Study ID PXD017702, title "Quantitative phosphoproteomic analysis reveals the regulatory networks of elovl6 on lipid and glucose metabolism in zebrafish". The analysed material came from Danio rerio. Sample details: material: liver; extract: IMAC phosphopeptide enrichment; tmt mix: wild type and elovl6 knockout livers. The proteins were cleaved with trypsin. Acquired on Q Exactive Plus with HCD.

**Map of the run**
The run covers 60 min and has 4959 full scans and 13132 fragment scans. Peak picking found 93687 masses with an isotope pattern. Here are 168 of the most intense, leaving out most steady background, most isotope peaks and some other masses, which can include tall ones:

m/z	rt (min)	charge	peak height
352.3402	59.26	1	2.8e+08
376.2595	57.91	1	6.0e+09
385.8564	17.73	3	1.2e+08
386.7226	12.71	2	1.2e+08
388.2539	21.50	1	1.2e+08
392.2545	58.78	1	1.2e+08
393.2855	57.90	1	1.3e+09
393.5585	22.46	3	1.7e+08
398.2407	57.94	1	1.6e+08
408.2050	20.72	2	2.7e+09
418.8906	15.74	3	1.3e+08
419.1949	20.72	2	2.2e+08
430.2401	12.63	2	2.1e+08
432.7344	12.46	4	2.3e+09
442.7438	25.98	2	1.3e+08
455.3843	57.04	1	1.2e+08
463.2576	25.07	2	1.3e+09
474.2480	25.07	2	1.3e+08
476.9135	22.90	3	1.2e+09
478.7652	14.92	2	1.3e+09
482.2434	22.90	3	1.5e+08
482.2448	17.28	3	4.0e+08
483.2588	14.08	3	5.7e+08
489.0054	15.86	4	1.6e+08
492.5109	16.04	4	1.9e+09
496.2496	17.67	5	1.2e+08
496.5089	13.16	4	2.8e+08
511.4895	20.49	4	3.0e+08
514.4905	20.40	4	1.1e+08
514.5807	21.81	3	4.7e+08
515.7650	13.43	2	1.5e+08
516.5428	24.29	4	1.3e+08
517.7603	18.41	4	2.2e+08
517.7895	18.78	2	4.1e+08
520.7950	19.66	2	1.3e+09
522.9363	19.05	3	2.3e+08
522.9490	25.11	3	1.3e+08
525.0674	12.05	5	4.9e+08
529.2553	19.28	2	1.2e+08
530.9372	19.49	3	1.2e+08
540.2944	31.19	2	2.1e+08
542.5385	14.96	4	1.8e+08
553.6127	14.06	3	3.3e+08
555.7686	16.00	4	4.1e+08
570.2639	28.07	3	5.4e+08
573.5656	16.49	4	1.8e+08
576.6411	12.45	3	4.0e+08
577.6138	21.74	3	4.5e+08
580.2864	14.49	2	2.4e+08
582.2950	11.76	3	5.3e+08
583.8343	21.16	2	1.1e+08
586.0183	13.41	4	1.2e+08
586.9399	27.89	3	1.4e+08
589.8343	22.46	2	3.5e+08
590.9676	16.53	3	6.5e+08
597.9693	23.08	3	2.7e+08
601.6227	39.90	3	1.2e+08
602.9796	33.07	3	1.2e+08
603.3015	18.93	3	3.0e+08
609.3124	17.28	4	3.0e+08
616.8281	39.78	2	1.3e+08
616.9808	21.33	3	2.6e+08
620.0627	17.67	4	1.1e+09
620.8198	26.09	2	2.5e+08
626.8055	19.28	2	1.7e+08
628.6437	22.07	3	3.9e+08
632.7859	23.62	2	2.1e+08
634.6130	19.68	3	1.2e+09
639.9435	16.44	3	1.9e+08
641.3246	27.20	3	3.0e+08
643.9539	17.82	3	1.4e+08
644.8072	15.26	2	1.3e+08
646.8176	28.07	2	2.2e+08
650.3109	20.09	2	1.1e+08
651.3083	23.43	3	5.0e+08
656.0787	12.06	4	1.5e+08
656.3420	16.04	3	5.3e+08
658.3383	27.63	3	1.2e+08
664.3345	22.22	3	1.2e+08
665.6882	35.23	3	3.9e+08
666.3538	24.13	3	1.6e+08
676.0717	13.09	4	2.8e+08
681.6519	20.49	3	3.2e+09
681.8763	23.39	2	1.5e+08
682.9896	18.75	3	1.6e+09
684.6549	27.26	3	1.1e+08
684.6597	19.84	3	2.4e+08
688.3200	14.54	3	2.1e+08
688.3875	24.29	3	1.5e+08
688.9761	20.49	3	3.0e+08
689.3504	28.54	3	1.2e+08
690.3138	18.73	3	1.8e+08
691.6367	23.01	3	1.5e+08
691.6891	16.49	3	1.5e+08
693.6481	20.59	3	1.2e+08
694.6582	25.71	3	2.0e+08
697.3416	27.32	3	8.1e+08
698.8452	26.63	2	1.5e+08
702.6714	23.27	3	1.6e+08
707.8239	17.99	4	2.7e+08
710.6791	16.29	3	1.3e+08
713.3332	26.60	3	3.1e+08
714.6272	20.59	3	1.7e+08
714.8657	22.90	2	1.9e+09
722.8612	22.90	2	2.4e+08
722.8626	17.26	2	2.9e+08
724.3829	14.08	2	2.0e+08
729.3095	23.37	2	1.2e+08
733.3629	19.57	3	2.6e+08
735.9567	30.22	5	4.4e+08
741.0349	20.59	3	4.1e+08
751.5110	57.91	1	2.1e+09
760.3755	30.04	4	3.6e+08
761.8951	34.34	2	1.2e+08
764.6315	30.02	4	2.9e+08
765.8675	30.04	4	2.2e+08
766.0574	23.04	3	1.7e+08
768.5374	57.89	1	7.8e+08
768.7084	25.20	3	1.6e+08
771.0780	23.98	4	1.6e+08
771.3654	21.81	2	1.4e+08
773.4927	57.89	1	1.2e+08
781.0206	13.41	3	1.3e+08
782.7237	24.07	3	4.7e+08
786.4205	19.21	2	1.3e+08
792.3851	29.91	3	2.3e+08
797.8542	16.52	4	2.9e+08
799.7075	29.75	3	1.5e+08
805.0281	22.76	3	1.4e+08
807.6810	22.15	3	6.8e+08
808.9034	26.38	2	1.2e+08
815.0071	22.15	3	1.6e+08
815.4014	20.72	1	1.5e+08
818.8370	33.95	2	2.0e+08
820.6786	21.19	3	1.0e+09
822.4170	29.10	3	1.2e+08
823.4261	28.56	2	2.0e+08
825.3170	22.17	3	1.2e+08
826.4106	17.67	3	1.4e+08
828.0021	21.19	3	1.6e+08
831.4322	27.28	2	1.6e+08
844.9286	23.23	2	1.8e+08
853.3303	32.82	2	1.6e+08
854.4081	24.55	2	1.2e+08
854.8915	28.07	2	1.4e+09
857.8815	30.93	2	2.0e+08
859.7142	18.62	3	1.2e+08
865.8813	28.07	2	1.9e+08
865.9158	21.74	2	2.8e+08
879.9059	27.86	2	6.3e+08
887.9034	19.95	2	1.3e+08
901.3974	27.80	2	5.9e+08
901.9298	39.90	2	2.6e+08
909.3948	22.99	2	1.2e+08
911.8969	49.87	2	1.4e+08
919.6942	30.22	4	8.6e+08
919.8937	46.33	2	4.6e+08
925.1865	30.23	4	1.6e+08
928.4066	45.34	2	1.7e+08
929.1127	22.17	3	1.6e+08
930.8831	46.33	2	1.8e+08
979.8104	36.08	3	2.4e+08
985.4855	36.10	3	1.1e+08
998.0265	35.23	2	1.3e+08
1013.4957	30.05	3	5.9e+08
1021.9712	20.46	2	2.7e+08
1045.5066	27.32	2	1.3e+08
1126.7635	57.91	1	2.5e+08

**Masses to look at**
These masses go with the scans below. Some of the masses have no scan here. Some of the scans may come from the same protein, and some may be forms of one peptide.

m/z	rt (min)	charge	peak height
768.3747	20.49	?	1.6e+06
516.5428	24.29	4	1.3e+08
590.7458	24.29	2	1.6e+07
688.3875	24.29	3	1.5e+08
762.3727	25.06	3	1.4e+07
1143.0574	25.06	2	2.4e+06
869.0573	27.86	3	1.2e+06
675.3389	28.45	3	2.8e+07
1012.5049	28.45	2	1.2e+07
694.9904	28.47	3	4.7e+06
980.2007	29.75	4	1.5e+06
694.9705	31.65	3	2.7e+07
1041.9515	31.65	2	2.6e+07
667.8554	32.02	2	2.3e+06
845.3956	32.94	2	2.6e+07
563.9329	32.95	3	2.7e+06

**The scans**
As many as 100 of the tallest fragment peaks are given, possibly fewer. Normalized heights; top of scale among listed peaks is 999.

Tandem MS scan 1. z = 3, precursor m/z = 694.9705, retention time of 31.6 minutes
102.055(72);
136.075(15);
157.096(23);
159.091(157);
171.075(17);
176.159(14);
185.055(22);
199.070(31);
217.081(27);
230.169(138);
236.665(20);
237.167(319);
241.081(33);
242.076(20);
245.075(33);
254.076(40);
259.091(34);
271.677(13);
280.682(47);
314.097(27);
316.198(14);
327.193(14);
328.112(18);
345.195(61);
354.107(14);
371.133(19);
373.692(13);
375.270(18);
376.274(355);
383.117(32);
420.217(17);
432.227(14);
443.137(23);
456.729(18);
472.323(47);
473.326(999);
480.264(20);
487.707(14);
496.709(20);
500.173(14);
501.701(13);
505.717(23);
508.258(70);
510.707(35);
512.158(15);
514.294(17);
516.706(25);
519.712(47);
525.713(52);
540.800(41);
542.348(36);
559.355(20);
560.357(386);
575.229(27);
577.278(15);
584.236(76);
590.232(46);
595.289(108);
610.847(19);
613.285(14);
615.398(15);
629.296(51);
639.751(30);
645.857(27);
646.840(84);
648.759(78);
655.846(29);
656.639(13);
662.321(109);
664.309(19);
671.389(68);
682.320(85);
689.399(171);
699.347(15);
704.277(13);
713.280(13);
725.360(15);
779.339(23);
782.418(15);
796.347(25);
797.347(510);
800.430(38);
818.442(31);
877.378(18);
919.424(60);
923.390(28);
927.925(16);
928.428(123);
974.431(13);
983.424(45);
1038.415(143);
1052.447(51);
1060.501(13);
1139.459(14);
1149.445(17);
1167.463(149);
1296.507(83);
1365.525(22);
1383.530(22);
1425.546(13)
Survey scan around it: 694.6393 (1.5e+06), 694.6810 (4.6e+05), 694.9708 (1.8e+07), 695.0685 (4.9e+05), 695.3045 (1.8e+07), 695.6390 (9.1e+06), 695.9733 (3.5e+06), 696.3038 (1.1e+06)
Interpreted peaks: 102.055 [imm(E)]; 136.075 [imm(Y)]; 159.091 [imm(W)]; 199.070 [internal-ES-H2O]; 217.081 [internal-ES]; 230.169 [cleaved tag]; 237.167 [y2++]; 241.081 [internal-EE-H2O]; 245.075 [internal-DE]; 259.091 [internal-EE]; 271.677 [y3-H2O++]; 280.682 [y3++]; 345.195 [b1]; 376.274 [y1]; 473.326 [y2]; 480.264 [a2]; 508.258 [b2]; 542.348 [y3-H2O]; 560.357 [y3]; 577.278 [b3-H2O]; 595.289 [b3]; 664.309 [b4-H2O]; 671.389 [y4-H2O]; 682.320 [b4]; 689.399 [y4]; 779.339 [b5-H2O]; 797.347 [b5]; 800.430 [y5-H2O]; 818.442 [y5]; 983.424 [b6]; 1052.447 [b7-H3PO4]; 1167.463 [b8-H3PO4]; 1296.507 [b9-H3PO4]; 1425.546 [b10-H3PO4]
Hits:
1. [TMT6plex]-DYSSDWS[Phospho]DEESPK[TMT6plex]	99%
Source protein: Protein kinase C and casein kinase substrate in neurons protein 3 isoform X1 (pacsin3, A0AC58FY42)

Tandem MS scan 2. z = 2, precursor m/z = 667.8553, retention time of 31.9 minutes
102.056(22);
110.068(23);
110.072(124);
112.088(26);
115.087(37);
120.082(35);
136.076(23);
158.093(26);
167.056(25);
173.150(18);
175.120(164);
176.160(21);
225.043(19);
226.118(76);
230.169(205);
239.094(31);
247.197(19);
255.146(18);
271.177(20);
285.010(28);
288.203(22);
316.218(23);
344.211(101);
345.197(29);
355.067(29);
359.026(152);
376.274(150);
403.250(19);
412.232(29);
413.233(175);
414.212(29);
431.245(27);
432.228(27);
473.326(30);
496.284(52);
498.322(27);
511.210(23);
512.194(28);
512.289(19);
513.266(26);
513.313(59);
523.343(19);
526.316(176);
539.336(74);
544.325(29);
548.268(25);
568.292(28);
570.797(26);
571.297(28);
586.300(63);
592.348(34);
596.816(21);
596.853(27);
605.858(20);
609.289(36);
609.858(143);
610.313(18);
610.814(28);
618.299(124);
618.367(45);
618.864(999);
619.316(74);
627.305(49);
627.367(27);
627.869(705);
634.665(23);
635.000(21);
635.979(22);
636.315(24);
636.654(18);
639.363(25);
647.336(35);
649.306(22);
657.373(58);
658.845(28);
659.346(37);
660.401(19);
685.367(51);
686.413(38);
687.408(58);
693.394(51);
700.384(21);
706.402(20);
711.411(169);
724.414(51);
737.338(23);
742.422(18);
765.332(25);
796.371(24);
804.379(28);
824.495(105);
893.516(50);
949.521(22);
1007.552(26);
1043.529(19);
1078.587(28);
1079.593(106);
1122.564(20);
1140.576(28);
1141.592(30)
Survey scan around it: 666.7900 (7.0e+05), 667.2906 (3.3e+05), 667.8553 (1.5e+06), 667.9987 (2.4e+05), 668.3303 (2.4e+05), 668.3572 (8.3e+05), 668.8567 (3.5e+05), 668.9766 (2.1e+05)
Interpreted peaks: 112.088 [imm(R-NH3)]; 158.093 [y1-NH3]; 175.120 [y1]; 230.169 [cleaved tag]; 271.177 [y2-NH3]; 288.203 [y2]; 316.218 [a1]; 344.211 [b1]; 413.233 [b2-H3PO4]; 496.284 [y4-NH3]; 511.210 [b2]; 513.313 [y4]; 526.316 [b3-H3PO4]; 618.864 [prec-H3PO4++]; 658.845 [prec-H2O++]; 659.346 [prec-NH3++]; 693.394 [y6-H2O]; 711.411 [y6]; 724.414 [b5-H3PO4]; 804.379 [b5-H2O]; 824.495 [y7]; 893.516 [y8-H3PO4]; 949.521 [b7-H3PO4]
Hits:
1. [TMT6plex]-NS[Phospho]LPTPQLR	99%
Source protein: cGMP-inhibited 3',5'-cyclic phosphodiesterase 3B isoform X1 (pde3b, A0AA70QNB0)

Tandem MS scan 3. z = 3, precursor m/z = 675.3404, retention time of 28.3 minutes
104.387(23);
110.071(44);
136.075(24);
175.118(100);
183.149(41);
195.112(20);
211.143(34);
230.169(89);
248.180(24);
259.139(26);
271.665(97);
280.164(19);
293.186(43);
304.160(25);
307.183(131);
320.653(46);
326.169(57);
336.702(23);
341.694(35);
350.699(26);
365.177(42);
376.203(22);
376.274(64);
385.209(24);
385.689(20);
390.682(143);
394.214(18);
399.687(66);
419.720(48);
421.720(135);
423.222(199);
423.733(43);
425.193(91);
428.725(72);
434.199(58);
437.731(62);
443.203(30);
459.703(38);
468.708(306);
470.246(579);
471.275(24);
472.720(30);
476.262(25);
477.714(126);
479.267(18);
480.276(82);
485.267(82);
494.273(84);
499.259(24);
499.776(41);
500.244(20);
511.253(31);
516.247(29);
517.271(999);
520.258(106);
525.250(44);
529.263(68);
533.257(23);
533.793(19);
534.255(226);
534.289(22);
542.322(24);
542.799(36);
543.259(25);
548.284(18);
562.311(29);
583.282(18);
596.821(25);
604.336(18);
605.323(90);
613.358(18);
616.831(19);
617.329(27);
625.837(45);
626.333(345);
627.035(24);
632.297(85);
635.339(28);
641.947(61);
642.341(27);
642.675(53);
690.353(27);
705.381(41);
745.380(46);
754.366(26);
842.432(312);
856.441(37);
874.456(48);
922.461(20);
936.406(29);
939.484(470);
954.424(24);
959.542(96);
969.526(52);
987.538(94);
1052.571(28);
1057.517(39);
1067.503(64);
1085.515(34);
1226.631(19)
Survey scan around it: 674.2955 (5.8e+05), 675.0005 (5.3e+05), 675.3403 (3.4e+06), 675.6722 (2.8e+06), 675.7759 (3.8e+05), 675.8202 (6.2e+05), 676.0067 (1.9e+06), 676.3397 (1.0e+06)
Interpreted peaks: 175.118 [y1]; 183.149 [internal-LP-CO]; 195.112 [internal-PP]; 211.143 [internal-LP]; 230.169 [cleaved tag]; 259.139 [y5++]; 271.665 [b3-H3PO4++]; 307.183 [b4-H3PO4++]; 320.653 [b3++]; 326.169 [internal-PLD]; 350.699 [b5-H3PO4++]; 385.209 [internal-SSLP]; 390.682 [b5-H2O++]; 394.214 [b6-H3PO4++]; 399.687 [b5++]; 421.720 [y8++]; 423.222 [internal-PPLD]; 434.199 [b6-H2O++]; 437.731 [b7-H3PO4++]; 443.203 [b6++]; 470.246 [y9++]; 477.714 [b7-H2O++]; 494.273 [b8-H3PO4++]; 499.259 [y5-H2O]; 500.244 [y5-NH3]; 517.271 [y5]; 534.255 [b8-H2O++]; 542.322 [b3-H3PO4]; 542.799 [b9-H3PO4++]; 543.259 [b8++]; 613.358 [b4-H3PO4]; 632.297 [y6]; 642.675 [prec-H3PO4+++]; 705.381 [b12-H3PO4++]; 745.380 [y7]; 754.366 [b12++]; 842.432 [y8]; 874.456 [b7-H3PO4]; 922.461 [y9-NH3]; 939.484 [y9]; 954.424 [b7-H2O]; 987.538 [b8-H3PO4]; 1052.571 [y10]; 1057.517 [a8]; 1067.503 [b8-H2O]; 1085.515 [b8]; 1226.631 [y12]
Hits:
1. [TMT6plex]-RSS[Phospho]ASSSLPPLDPASSR	60%
2. [TMT6plex]-RS[Phospho]SASSSLPPLDPASSR	35%
The peaks do not settle the modification site.
Source protein: cGMP-inhibited 3',5'-cyclic phosphodiesterase 3B isoform X1 (pde3b, A0AA70QNB0)

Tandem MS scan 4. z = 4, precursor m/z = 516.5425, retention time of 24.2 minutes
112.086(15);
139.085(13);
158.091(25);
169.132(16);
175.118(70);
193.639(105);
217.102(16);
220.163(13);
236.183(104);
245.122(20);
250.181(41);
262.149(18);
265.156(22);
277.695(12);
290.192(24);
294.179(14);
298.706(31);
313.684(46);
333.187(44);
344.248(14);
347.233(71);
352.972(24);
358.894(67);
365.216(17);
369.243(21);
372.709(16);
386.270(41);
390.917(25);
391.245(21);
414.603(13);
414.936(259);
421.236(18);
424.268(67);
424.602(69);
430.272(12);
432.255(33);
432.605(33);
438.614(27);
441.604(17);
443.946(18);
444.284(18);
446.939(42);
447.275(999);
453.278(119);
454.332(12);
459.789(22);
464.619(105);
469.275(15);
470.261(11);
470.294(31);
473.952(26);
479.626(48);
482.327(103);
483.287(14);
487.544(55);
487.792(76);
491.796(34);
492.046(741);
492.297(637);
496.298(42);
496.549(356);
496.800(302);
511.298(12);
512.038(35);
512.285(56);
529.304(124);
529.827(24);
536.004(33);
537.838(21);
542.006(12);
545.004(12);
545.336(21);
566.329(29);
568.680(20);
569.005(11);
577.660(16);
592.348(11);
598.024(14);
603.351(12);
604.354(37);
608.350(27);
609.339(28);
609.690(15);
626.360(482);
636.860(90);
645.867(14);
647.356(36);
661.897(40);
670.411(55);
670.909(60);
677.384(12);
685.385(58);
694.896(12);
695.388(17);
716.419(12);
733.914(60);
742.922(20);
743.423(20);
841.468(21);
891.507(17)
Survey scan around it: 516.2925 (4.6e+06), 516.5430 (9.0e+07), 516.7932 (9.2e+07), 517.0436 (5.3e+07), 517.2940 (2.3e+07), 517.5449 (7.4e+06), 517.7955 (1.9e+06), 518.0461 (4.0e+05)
Interpreted peaks: 112.086 [imm(R-NH3)]; 158.091 [y1-NH3]; 175.118 [y1]; 193.639 [b1++]; 245.122 [y2-NH3]; 250.181 [b2++]; 262.149 [y2]; 265.156 [y5++]; 290.192 [b3-NH3++]; 294.179 [internal-PPV]; 298.706 [b3++]; 313.684 [y6++]; 333.187 [y3]; 347.233 [b4++]; 358.894 [b7+++]; 365.216 [internal-PPVA]; 386.270 [b1]; 391.245 [b8+++]; 424.268 [b9+++]; 424.602 [b9+++ isotope]; 432.255 [y4]; 459.789 [b6++]; 482.327 [b2-NH3]; 492.046 [prec-H3PO4++++]; 492.297 [prec-H3PO4++++ isotope]; 511.298 [y5-H2O]; 512.038 [prec-H2O++++]; 512.285 [b11+++]; 529.304 [y5]; 537.838 [b7++]; 577.660 [b13+++]; 608.350 [y6-H2O]; 609.339 [y6-NH3]; 626.360 [y6]; 636.860 [y12-H3PO4++]; 670.411 [b10-H3PO4++]; 670.909 [b10-H3PO4++ isotope]; 685.385 [y13-H3PO4++]; 695.388 [y7-H3PO4]; 733.914 [y14-H3PO4++]; 891.507 [y9-H3PO4]
Hits:
1. [TMT6plex]-RLPPPQRPVS[Phospho]PPVASR	99%
Source protein: RNA-binding protein 14 (zgc:77262, Q6P0G2)

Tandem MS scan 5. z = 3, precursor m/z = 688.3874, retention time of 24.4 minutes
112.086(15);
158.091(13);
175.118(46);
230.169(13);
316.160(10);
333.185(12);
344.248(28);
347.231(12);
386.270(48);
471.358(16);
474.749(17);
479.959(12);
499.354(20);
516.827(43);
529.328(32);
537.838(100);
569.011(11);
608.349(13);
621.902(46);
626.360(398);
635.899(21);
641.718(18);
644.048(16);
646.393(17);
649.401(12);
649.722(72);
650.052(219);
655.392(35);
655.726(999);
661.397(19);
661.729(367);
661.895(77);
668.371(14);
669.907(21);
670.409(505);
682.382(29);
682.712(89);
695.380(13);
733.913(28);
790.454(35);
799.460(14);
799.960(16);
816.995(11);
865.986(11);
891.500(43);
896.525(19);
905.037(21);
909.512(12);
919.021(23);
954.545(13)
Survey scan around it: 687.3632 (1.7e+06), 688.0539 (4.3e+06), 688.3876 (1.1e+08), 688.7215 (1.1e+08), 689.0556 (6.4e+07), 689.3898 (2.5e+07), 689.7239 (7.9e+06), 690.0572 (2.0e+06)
The same neutral mass as scan 4, in a different charge state and at about the same time. The peaks in common include scan 4's b1, b4++, b7++, y1, y3 and y6.
Interpreted peaks: 112.086 [imm(R-NH3)]; 158.091 [y1-NH3]; 175.118 [y1]; 230.169 [cleaved tag]; 316.160 [y3-NH3]; 333.185 [y3]; 347.231 [b4++]; 386.270 [b1]; 471.358 [a2]; 499.354 [b2]; 529.328 [b7-NH3++]; 537.838 [b7++]; 608.349 [y6-H2O]; 626.360 [y6]; 635.899 [b9++]; 655.726 [prec-H3PO4+++]; 670.409 [b10-H3PO4++]; 682.382 [prec-H2O+++]; 682.712 [prec-NH3+++]; 695.380 [y7-H3PO4]; 733.913 [y14-H3PO4++]; 790.454 [y15-H3PO4++]; 816.995 [b13-H3PO4++]; 865.986 [b13++]; 891.500 [y9-H3PO4]
Hits:
1. [TMT6plex]-RLPPPQRPVS[Phospho]PPVASR	99%
Source protein: RNA-binding protein 14 (zgc:77262, Q6P0G2)

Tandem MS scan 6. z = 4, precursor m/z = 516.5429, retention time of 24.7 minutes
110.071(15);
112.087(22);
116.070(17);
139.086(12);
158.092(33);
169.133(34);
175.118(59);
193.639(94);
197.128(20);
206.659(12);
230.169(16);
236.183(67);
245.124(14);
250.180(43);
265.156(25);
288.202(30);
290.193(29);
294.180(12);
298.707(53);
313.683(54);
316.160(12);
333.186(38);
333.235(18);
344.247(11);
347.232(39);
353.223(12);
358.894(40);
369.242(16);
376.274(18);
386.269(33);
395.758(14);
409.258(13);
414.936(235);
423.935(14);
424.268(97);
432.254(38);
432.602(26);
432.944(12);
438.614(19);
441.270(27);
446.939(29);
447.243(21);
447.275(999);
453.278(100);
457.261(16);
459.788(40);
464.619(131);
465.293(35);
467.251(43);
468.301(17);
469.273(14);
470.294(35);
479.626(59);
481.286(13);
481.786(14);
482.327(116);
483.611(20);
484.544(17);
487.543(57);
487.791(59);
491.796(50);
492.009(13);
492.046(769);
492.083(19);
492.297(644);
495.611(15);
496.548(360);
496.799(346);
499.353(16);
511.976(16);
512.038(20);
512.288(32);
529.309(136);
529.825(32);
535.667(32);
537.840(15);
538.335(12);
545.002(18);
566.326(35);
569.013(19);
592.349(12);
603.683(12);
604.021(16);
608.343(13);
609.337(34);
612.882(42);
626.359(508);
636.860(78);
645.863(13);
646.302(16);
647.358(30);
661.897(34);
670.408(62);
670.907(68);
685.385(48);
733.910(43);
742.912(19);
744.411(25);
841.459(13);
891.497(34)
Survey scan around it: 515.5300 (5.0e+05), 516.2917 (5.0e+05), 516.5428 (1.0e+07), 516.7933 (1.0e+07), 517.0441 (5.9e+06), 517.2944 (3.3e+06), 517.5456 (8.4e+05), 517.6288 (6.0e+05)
The same precursor as scan 4. The peaks in common include that scan's b11+++, y1, y3, y4, y5, y5++, y6 and y6++.
Interpreted peaks: 112.087 [imm(R-NH3)]; 158.092 [y1-NH3]; 175.118 [y1]; 193.639 [b1++]; 230.169 [cleaved tag]; 245.124 [y2-NH3]; 250.180 [b2++]; 265.156 [y5++]; 290.193 [b3-NH3++]; 294.180 [internal-PPV]; 298.707 [b3++]; 313.683 [y6++]; 316.160 [y3-NH3]; 333.186 [y3]; 347.232 [b4++]; 358.894 [b7+++]; 386.269 [b1]; 395.758 [b5++]; 424.268 [b9+++]; 432.254 [y4]; 459.788 [b6++]; 481.286 [internal-QRPV]; 482.327 [b2-NH3]; 492.046 [prec-H3PO4++++]; 492.297 [prec-H3PO4++++ isotope]; 499.353 [b2]; 512.038 [prec-H2O++++]; 512.288 [b11+++]; 529.309 [y5]; 537.840 [b7++]; 608.343 [y6-H2O]; 609.337 [y6-NH3]; 626.359 [y6]; 636.860 [y12-H3PO4++]; 670.408 [b10-H3PO4++]; 670.907 [b10-H3PO4++ isotope]; 685.385 [y13-H3PO4++]; 733.910 [y14-H3PO4++]; 891.497 [y9-H3PO4]
Hits:
1. [TMT6plex]-RLPPPQRPVS[Phospho]PPVASR	99%
Source protein: RNA-binding protein 14 (zgc:77262, Q6P0G2)

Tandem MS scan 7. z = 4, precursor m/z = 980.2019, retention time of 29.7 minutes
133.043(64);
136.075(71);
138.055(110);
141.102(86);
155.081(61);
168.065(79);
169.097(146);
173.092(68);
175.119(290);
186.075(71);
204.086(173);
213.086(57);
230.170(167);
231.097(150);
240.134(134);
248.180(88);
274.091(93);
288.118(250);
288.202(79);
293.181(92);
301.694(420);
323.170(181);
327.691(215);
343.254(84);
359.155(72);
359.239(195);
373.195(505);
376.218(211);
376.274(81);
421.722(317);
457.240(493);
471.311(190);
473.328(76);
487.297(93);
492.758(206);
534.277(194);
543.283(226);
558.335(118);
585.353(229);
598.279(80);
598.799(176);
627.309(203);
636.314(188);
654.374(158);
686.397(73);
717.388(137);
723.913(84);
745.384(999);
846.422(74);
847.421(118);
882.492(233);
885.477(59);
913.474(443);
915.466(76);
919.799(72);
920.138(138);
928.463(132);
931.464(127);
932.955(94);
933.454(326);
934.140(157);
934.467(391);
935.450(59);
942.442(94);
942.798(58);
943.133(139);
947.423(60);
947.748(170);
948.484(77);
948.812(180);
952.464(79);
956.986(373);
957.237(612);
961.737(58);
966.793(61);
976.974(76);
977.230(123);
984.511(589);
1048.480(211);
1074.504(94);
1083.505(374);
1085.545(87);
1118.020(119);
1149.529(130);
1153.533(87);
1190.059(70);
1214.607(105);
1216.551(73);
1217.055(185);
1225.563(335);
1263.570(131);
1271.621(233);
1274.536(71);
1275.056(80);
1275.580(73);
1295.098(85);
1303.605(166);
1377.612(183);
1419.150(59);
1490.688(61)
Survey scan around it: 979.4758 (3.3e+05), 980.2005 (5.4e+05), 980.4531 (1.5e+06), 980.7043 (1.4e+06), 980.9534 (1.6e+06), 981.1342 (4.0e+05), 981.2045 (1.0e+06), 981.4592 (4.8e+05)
Interpreted peaks: 133.043 [imm(C(cam))]; 175.119 [y1]; 230.170 [cleaved tag]; 240.134 [internal-PAA]; 288.118 [internal-TEG]; 288.202 [y2]; 343.254 [b1]; 359.155 [internal-ATEG]; 359.239 [y3]; 471.311 [b2]; 487.297 [y4]; 558.335 [y5]; 585.353 [b3]; 686.397 [y6]; 717.388 [a4]; 745.384 [b4]; 846.422 [y7]; 885.477 [a6]; 913.474 [b6]; 933.454 [y8]; 942.442 [y16++]; 984.511 [b7]; 1048.480 [y9]; 1074.504 [y19-H2O++]; 1083.505 [y19++]; 1118.020 [y20-H3PO4++]; 1149.529 [y10]; 1153.533 [y21-H3PO4++]; 1214.607 [b9]; 1225.563 [y23-H3PO4++]; 1263.570 [y11]; 1271.621 [b10]; 1303.605 [y25-H3PO4++]; 1377.612 [y12]; 1490.688 [y13]
Hits:
1. [TMT6plex]-LQNC[Carbamidomethyl]PAATEGVGSAS[Phospho]PGQHQQINNTDSC[Carbamidomethyl]QAQALR	95%
Source protein: Si:dkeyp-110g5.4 (si:dkeyp-110g5.4, B0V2R9)

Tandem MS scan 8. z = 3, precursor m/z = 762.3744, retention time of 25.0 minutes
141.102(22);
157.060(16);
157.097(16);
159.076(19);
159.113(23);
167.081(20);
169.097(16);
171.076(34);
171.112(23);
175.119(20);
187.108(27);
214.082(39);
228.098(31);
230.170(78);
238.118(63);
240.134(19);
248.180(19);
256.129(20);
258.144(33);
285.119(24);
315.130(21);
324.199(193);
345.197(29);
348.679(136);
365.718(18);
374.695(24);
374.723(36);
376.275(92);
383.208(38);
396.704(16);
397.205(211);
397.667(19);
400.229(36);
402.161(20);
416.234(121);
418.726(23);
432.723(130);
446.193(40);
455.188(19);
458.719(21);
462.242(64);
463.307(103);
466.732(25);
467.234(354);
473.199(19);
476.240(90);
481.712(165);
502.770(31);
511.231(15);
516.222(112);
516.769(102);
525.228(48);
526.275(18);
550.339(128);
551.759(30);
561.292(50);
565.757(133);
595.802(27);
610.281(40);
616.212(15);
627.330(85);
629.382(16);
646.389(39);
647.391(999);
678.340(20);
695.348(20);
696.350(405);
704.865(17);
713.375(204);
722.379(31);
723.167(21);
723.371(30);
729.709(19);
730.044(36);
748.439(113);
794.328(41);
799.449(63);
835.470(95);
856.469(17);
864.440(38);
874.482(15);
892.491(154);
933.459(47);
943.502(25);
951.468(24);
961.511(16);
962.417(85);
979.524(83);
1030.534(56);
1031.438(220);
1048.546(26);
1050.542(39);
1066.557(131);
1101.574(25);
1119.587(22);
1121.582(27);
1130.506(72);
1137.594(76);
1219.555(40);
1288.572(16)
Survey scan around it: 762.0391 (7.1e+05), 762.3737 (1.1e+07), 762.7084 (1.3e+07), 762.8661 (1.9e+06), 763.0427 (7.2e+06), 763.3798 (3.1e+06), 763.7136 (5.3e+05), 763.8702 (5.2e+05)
Interpreted peaks: 141.102 [internal-AP-CO]; 159.076 [internal-AS]; 159.113 [internal-SV-CO]; 169.097 [internal-AP]; 171.112 [internal-VA]; 187.108 [internal-SV]; 230.170 [cleaved tag]; 238.118 [internal-PAS-H2O]; 240.134 [internal-ASV-H2O]; 256.129 [internal-PAS]; 258.144 [internal-ASV]; 324.199 [y4++]; 345.197 [b1]; 365.718 [y5-H2O++]; 374.723 [y5++]; 376.275 [y1]; 416.234 [b2]; 463.307 [y2]; 550.339 [y3]; 627.330 [b4]; 629.382 [y4-H2O]; 647.391 [y4]; 696.350 [b5-H3PO4]; 729.709 [prec-H3PO4+++]; 730.044 [prec-H3PO4+++ isotope]; 748.439 [y5]; 794.328 [b5]; 835.470 [y6]; 864.440 [b7-H3PO4]; 874.482 [y7-H2O]; 892.491 [y7]; 951.468 [b8-H3PO4]; 961.511 [y8-H2O]; 962.417 [b7]; 979.524 [y8]; 1031.438 [b8-H2O]; 1048.546 [y9-H2O]; 1050.542 [b9-H3PO4]; 1066.557 [y9]; 1119.587 [y10-H2O]; 1121.582 [b10-H3PO4]; 1130.506 [b9-H2O]; 1137.594 [y10]; 1219.555 [b10]; 1288.572 [b11-H2O]
Hits:
1. [TMT6plex]-DAPNS[Phospho]PASVASSGSTPSSK[TMT6plex]	99%
Source protein: Transducin-like enhancer protein 3-B (tle3b, O13168)

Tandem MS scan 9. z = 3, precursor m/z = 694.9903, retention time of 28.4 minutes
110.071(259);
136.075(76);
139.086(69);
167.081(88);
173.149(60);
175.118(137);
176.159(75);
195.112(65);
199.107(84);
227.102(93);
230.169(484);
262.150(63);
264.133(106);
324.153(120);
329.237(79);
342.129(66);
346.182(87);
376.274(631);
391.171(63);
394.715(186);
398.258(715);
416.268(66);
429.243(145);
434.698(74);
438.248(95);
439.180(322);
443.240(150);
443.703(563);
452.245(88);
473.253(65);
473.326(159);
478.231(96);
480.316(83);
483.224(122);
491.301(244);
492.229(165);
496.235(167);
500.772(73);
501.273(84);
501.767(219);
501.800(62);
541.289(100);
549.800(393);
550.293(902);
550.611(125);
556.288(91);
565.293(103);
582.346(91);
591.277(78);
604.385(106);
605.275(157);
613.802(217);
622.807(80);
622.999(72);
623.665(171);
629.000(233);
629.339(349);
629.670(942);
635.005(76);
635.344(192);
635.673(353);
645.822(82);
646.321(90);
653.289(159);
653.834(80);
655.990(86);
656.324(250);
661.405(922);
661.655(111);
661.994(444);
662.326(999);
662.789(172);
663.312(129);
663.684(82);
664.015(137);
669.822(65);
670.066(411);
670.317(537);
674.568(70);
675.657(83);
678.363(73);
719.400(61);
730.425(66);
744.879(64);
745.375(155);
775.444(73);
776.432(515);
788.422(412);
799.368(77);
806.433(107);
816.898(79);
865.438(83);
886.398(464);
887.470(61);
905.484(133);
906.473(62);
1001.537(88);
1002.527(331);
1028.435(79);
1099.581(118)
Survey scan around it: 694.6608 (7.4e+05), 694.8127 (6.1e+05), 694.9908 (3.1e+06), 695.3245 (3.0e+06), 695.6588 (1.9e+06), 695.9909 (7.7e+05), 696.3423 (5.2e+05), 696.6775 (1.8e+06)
Interpreted peaks: 110.071 [imm(H)]; 195.112 [internal-PP]; 199.107 [internal-PE-CO]; 227.102 [internal-PE]; 230.169 [cleaved tag]; 324.153 [internal-PPE]; 329.237 [b1]; 342.129 [internal-PEN[Deamidated]]; 376.274 [y1]; 398.258 [b2-H3PO4]; 439.180 [internal-PPEN[Deamidated]]; 443.703 [b6-H3PO4++]; 491.301 [y2]; 492.229 [b7-H3PO4++]; 496.235 [b2]; 501.767 [y7++]; 541.289 [y8-H2O++]; 550.293 [y8++]; 565.293 [a3]; 582.346 [b4-H3PO4]; 604.385 [y3]; 605.275 [b9-H3PO4++]; 661.405 [y4]; 662.326 [prec-H3PO4+++]; 662.789 [b10-H3PO4++]; 719.400 [b5-H3PO4]; 745.375 [y12-H3PO4++]; 776.432 [y5]; 799.368 [b5-H2O]; 886.398 [b6-H3PO4]; 887.470 [y6-H2O]; 1002.527 [y7]; 1099.581 [y8]
Hits:
1. [TMT6plex]-VS[Phospho]PSHS[Phospho]PPEN[Deamidated]GLDK[TMT6plex]	90%
Source protein: Transducin-like enhancer protein 3-B (tle3b, O13168)

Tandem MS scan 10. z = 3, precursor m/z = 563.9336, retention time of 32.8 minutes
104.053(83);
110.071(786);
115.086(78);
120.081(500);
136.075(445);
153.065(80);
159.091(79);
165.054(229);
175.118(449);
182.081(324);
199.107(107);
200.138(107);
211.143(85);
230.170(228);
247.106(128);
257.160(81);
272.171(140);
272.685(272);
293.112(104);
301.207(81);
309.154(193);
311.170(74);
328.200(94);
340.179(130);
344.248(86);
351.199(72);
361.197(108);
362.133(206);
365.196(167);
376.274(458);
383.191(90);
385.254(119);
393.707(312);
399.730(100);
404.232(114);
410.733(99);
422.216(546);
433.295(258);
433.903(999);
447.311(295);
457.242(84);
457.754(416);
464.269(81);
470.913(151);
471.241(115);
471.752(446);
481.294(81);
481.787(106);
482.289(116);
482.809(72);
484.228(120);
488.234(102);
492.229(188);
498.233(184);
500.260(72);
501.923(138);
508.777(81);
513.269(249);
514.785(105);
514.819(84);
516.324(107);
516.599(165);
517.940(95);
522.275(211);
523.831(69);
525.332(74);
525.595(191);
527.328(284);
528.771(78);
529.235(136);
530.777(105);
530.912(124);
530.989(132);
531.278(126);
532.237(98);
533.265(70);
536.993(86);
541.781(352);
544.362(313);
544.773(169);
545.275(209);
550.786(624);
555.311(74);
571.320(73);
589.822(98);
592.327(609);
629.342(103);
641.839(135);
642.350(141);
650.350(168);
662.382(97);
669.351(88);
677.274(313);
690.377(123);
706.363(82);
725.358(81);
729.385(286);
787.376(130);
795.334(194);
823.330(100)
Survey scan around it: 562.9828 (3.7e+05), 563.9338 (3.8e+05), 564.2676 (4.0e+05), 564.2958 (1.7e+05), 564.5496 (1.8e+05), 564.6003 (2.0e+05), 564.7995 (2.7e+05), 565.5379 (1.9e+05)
Interpreted peaks: 110.071 [imm(H)]; 136.075 [imm(Y)]; 182.081 [y1]; 230.170 [cleaved tag]; 293.112 [y2-NH3]; 301.207 [b1]; 365.196 [b4++]; 393.707 [b5++]; 422.216 [b6++]; 464.269 [b2]; 471.752 [b7++]; 513.269 [b8-H2O++]; 522.275 [b8++]; 541.781 [b9-H2O++]; 550.786 [b9++]; 592.327 [b3]; 641.839 [b11-H3PO4++]; 729.385 [b4]
Hits:
1. [TMT6plex]-AYQHGGVTGLS[Phospho]QY	75%
2. [TMT6plex]-AYQHGGVT[Phospho]GLSQY	20%
The peaks do not settle the modification site.
Source protein: Regulator of nonsense transcripts 1 (upf1, F1RCY6)

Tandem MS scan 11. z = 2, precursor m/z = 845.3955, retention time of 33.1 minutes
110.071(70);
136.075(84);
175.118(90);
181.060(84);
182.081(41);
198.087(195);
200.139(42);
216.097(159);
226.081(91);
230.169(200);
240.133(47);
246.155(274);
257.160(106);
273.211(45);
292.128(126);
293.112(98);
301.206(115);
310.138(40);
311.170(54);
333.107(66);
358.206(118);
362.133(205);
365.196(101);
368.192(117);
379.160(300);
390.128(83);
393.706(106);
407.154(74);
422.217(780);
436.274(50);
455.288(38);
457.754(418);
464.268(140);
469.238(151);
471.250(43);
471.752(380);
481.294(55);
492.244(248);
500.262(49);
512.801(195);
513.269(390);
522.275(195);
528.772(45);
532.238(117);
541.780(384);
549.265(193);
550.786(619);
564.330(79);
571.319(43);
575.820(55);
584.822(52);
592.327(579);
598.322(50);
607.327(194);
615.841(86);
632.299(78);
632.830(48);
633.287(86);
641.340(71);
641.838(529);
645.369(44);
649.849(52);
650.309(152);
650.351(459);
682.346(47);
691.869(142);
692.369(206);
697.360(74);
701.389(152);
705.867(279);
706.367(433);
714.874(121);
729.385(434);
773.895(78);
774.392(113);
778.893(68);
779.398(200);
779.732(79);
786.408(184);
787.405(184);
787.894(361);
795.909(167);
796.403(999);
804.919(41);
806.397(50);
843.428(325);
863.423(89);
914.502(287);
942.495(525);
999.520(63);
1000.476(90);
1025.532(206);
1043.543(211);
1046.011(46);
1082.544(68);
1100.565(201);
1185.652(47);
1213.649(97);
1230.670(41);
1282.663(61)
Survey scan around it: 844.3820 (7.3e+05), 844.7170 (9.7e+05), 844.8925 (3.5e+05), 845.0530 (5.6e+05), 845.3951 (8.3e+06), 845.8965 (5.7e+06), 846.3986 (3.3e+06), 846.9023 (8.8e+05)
Interpreted peaks: 110.071 [imm(H)]; 136.075 [imm(Y)]; 182.081 [y1]; 230.169 [cleaved tag]; 273.211 [a1]; 292.128 [y2-H2O]; 293.112 [y2-NH3]; 301.206 [b1]; 310.138 [y2]; 379.160 [y3-H3PO4]; 422.217 [b6++]; 436.274 [a2]; 464.268 [b2]; 471.752 [b7++]; 492.244 [y4-H3PO4]; 513.269 [b8-H2O++]; 522.275 [b8++]; 541.780 [b9-H2O++]; 549.265 [y5-H3PO4]; 550.786 [b9++]; 564.330 [a3]; 592.327 [b3]; 598.322 [b10-H2O++]; 607.327 [b10++]; 641.838 [b11-H3PO4++]; 650.309 [y6-H3PO4]; 701.389 [a4]; 705.867 [b12-H3PO4++]; 706.367 [b12-H3PO4++ isotope]; 729.385 [b4]; 786.408 [b5]; 787.405 [b5 isotope]; 796.403 [prec-H3PO4++]; 806.397 [y8-H3PO4]; 843.428 [b6]; 863.423 [y9-H3PO4]; 914.502 [a7]; 942.495 [b7]; 1000.476 [y10-H3PO4]; 1025.532 [b8-H2O]; 1043.543 [b8]; 1082.544 [b9-H2O]; 1100.565 [b9]; 1185.652 [a10]; 1213.649 [b10]; 1282.663 [b11-H3PO4]
Hits:
1. [TMT6plex]-AYQHGGVTGLS[Phospho]QY	99%
Source protein: Regulator of nonsense transcripts 1 (upf1, F1RCY6)

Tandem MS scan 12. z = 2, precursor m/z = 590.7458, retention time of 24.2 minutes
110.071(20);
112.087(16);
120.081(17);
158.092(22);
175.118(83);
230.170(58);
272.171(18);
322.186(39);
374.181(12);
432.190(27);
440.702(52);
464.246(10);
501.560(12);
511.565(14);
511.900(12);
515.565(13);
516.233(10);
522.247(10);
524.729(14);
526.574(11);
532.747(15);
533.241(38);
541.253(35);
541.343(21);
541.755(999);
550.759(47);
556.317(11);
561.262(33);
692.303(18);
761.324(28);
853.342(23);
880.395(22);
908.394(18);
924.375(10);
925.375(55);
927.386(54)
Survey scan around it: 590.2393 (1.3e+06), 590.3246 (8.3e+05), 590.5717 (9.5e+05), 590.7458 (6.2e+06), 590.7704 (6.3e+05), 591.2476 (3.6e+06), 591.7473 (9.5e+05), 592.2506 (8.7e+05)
Interpreted peaks: 112.087 [imm(R-NH3)]; 120.081 [imm(F)]; 158.092 [y1-NH3]; 175.118 [y1]; 230.170 [cleaved tag]; 322.186 [y2]; 522.247 [y4-H3PO4]; 541.755 [prec-H3PO4++]; 561.262 [b3]; 692.303 [b4]; 761.324 [b5-H3PO4]; 908.394 [b6-H3PO4]
Hits:
1. [TMT6plex]-GC[Carbamidomethyl]NMS[Phospho]FR	99%
Source protein: Par-3 family cell polarity regulator beta a isoform X1 (pard3ba, A0A8M6YYR6)

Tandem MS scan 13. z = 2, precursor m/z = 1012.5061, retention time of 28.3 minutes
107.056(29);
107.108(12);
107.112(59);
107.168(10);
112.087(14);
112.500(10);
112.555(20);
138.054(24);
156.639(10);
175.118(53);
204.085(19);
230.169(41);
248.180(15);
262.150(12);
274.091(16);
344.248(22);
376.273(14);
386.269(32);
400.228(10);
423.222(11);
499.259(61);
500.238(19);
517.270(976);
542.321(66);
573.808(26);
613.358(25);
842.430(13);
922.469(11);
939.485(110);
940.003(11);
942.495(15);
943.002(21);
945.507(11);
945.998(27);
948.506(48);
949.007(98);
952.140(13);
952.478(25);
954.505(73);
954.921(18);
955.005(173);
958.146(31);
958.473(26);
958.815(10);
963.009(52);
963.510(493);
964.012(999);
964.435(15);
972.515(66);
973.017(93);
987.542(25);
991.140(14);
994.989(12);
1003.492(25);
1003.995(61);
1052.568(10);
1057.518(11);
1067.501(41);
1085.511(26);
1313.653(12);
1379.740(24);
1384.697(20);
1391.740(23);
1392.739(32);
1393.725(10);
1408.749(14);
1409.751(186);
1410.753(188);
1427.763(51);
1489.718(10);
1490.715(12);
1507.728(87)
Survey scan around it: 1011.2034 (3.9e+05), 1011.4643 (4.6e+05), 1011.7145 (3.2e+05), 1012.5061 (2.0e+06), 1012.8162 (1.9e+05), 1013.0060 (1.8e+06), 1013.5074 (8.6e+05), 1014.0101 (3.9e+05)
Interpreted peaks: 112.087 [imm(R-NH3)]; 175.118 [y1]; 230.169 [cleaved tag]; 262.150 [y2]; 386.269 [b1]; 423.222 [internal-PPLD]; 499.259 [y5-H2O]; 517.270 [y5]; 542.321 [b3-H3PO4]; 613.358 [b4-H3PO4]; 842.430 [y8]; 939.485 [y9]; 963.510 [prec-H3PO4++]; 964.012 [prec-H3PO4++ isotope]; 987.542 [b8-H3PO4]; 1003.492 [prec-H2O++]; 1052.568 [y10]; 1057.518 [a8]; 1067.501 [b8-H2O]; 1085.511 [b8]; 1313.653 [y13]; 1384.697 [y14]; 1409.751 [b12-H3PO4]; 1410.753 [b12-H3PO4 isotope]; 1489.718 [b12-H2O]; 1490.715 [b12-H2O isotope]; 1507.728 [b12]
Hits:
1. [TMT6plex]-RSS[Phospho]ASSSLPPLDPASSR	55%
2. [TMT6plex]-RS[Phospho]SASSSLPPLDPASSR	40%
The peaks do not settle the modification site.
Source protein: cGMP-inhibited 3',5'-cyclic phosphodiesterase 3B isoform X1 (pde3b, A0AA70QNB0)

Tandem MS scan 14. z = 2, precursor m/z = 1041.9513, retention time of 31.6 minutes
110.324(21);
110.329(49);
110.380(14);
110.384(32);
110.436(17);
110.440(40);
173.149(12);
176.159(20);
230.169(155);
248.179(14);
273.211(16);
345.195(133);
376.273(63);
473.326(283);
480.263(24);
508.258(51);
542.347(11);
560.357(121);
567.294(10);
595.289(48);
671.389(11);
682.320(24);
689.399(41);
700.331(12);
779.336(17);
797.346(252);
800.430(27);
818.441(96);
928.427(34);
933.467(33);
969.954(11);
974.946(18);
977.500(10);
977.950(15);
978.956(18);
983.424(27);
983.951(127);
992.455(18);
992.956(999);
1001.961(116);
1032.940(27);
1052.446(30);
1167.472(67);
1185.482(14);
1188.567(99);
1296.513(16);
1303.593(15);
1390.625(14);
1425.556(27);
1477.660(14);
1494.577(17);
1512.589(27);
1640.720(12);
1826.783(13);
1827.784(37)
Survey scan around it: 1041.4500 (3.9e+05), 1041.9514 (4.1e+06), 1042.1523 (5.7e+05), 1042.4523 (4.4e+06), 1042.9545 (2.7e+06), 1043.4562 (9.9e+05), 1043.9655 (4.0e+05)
The same neutral mass as scan 1, in a different charge state and at about the same time. The peaks in common include that scan's b4, b5, b6, y1, y2, y3, y4 and y5.
Interpreted peaks: 230.169 [cleaved tag]; 345.195 [b1]; 376.273 [y1]; 473.326 [y2]; 480.263 [a2]; 508.258 [b2]; 542.347 [y3-H2O]; 560.357 [y3]; 567.294 [a3]; 595.289 [b3]; 671.389 [y4-H2O]; 682.320 [b4]; 689.399 [y4]; 779.336 [b5-H2O]; 797.346 [b5]; 800.430 [y5-H2O]; 818.441 [y5]; 933.467 [y6]; 983.424 [b6]; 992.956 [prec-H3PO4++]; 1032.940 [prec-H2O++]; 1052.446 [b7-H3PO4]; 1167.472 [b8-H3PO4]; 1188.567 [y8-H3PO4]; 1296.513 [b9-H3PO4]; 1303.593 [y9-H3PO4]; 1390.625 [y10-H3PO4]; 1425.556 [b10-H3PO4]; 1477.660 [y11-H3PO4]; 1512.589 [b11-H3PO4]; 1640.720 [y12-H3PO4]
Hits:
1. [TMT6plex]-DYSSDWS[Phospho]DEESPK[TMT6plex]	99%
Source protein: Protein kinase C and casein kinase substrate in neurons protein 3 isoform X1 (pacsin3, A0AC58FY42)

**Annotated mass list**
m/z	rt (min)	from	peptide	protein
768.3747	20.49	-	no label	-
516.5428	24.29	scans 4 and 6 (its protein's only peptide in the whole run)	[TMT6plex]-RLPPPQRPVS[Phospho]PPVASR	RNA-binding protein 14 (Q6P0G2) (rests on one peptide)
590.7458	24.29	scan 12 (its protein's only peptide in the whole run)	[TMT6plex]-GC[Carbamidomethyl]NMS[Phospho]FR	pard3ba (rests on one peptide)
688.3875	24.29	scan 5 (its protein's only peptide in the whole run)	[TMT6plex]-RLPPPQRPVS[Phospho]PPVASR	RNA-binding protein 14 (Q6P0G2) (rests on one peptide)
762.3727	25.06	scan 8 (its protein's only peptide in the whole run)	[TMT6plex]-DAPNS[Phospho]PASVASSGSTPSSK[TMT6plex]	tle3b (rests on one peptide)
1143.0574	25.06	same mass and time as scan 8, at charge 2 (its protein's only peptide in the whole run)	[TMT6plex]-DAPNS[Phospho]PASVASSGSTPSSK[TMT6plex]	tle3b (rests on one peptide)
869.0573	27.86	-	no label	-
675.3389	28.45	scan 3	[TMT6plex]-RSS[Phospho]ASSSLPPLDPASSR (site uncertain)	pde3b
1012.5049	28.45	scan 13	[TMT6plex]-RSS[Phospho]ASSSLPPLDPASSR (site uncertain)	pde3b
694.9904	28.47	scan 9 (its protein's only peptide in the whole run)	[TMT6plex]-VS[Phospho]PSHS[Phospho]PPEN[Deamidated]GLDK[TMT6plex]	tle3b (rests on one peptide)
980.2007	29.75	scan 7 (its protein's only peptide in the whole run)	[TMT6plex]-LQNC[Carbamidomethyl]PAATEGVGSAS[Phospho]PGQHQQINNTDSC[Carbamidomethyl]QAQALR	si:dkeyp-110g5.4 (rests on one peptide)
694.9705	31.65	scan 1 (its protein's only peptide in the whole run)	[TMT6plex]-DYSSDWS[Phospho]DEESPK[TMT6plex]	pacsin3 (rests on one peptide)
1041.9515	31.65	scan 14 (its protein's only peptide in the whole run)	[TMT6plex]-DYSSDWS[Phospho]DEESPK[TMT6plex]	pacsin3 (rests on one peptide)
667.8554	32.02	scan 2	[TMT6plex]-NS[Phospho]LPTPQLR	pde3b
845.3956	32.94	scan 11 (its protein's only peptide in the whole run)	[TMT6plex]-AYQHGGVTGLS[Phospho]QY	upf1 (rests on one peptide)
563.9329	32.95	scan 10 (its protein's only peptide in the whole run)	[TMT6plex]-AYQHGGVTGLS[Phospho]QY (site uncertain)	upf1 (rests on one peptide)

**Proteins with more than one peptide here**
- Scans 2, 3 and 13: 2 peptides of cGMP-inhibited 3',5'-cyclic phosphodiesterase 3B isoform X1 (pde3b, A0AA70QNB0). These scans cover residues 406-431 of its 1103 residues.
- Scans 8 and 9: 2 peptides of Transducin-like enhancer protein 3-B (tle3b, O13168). These scans cover residues 272-285 and 292-310 of its 771 residues.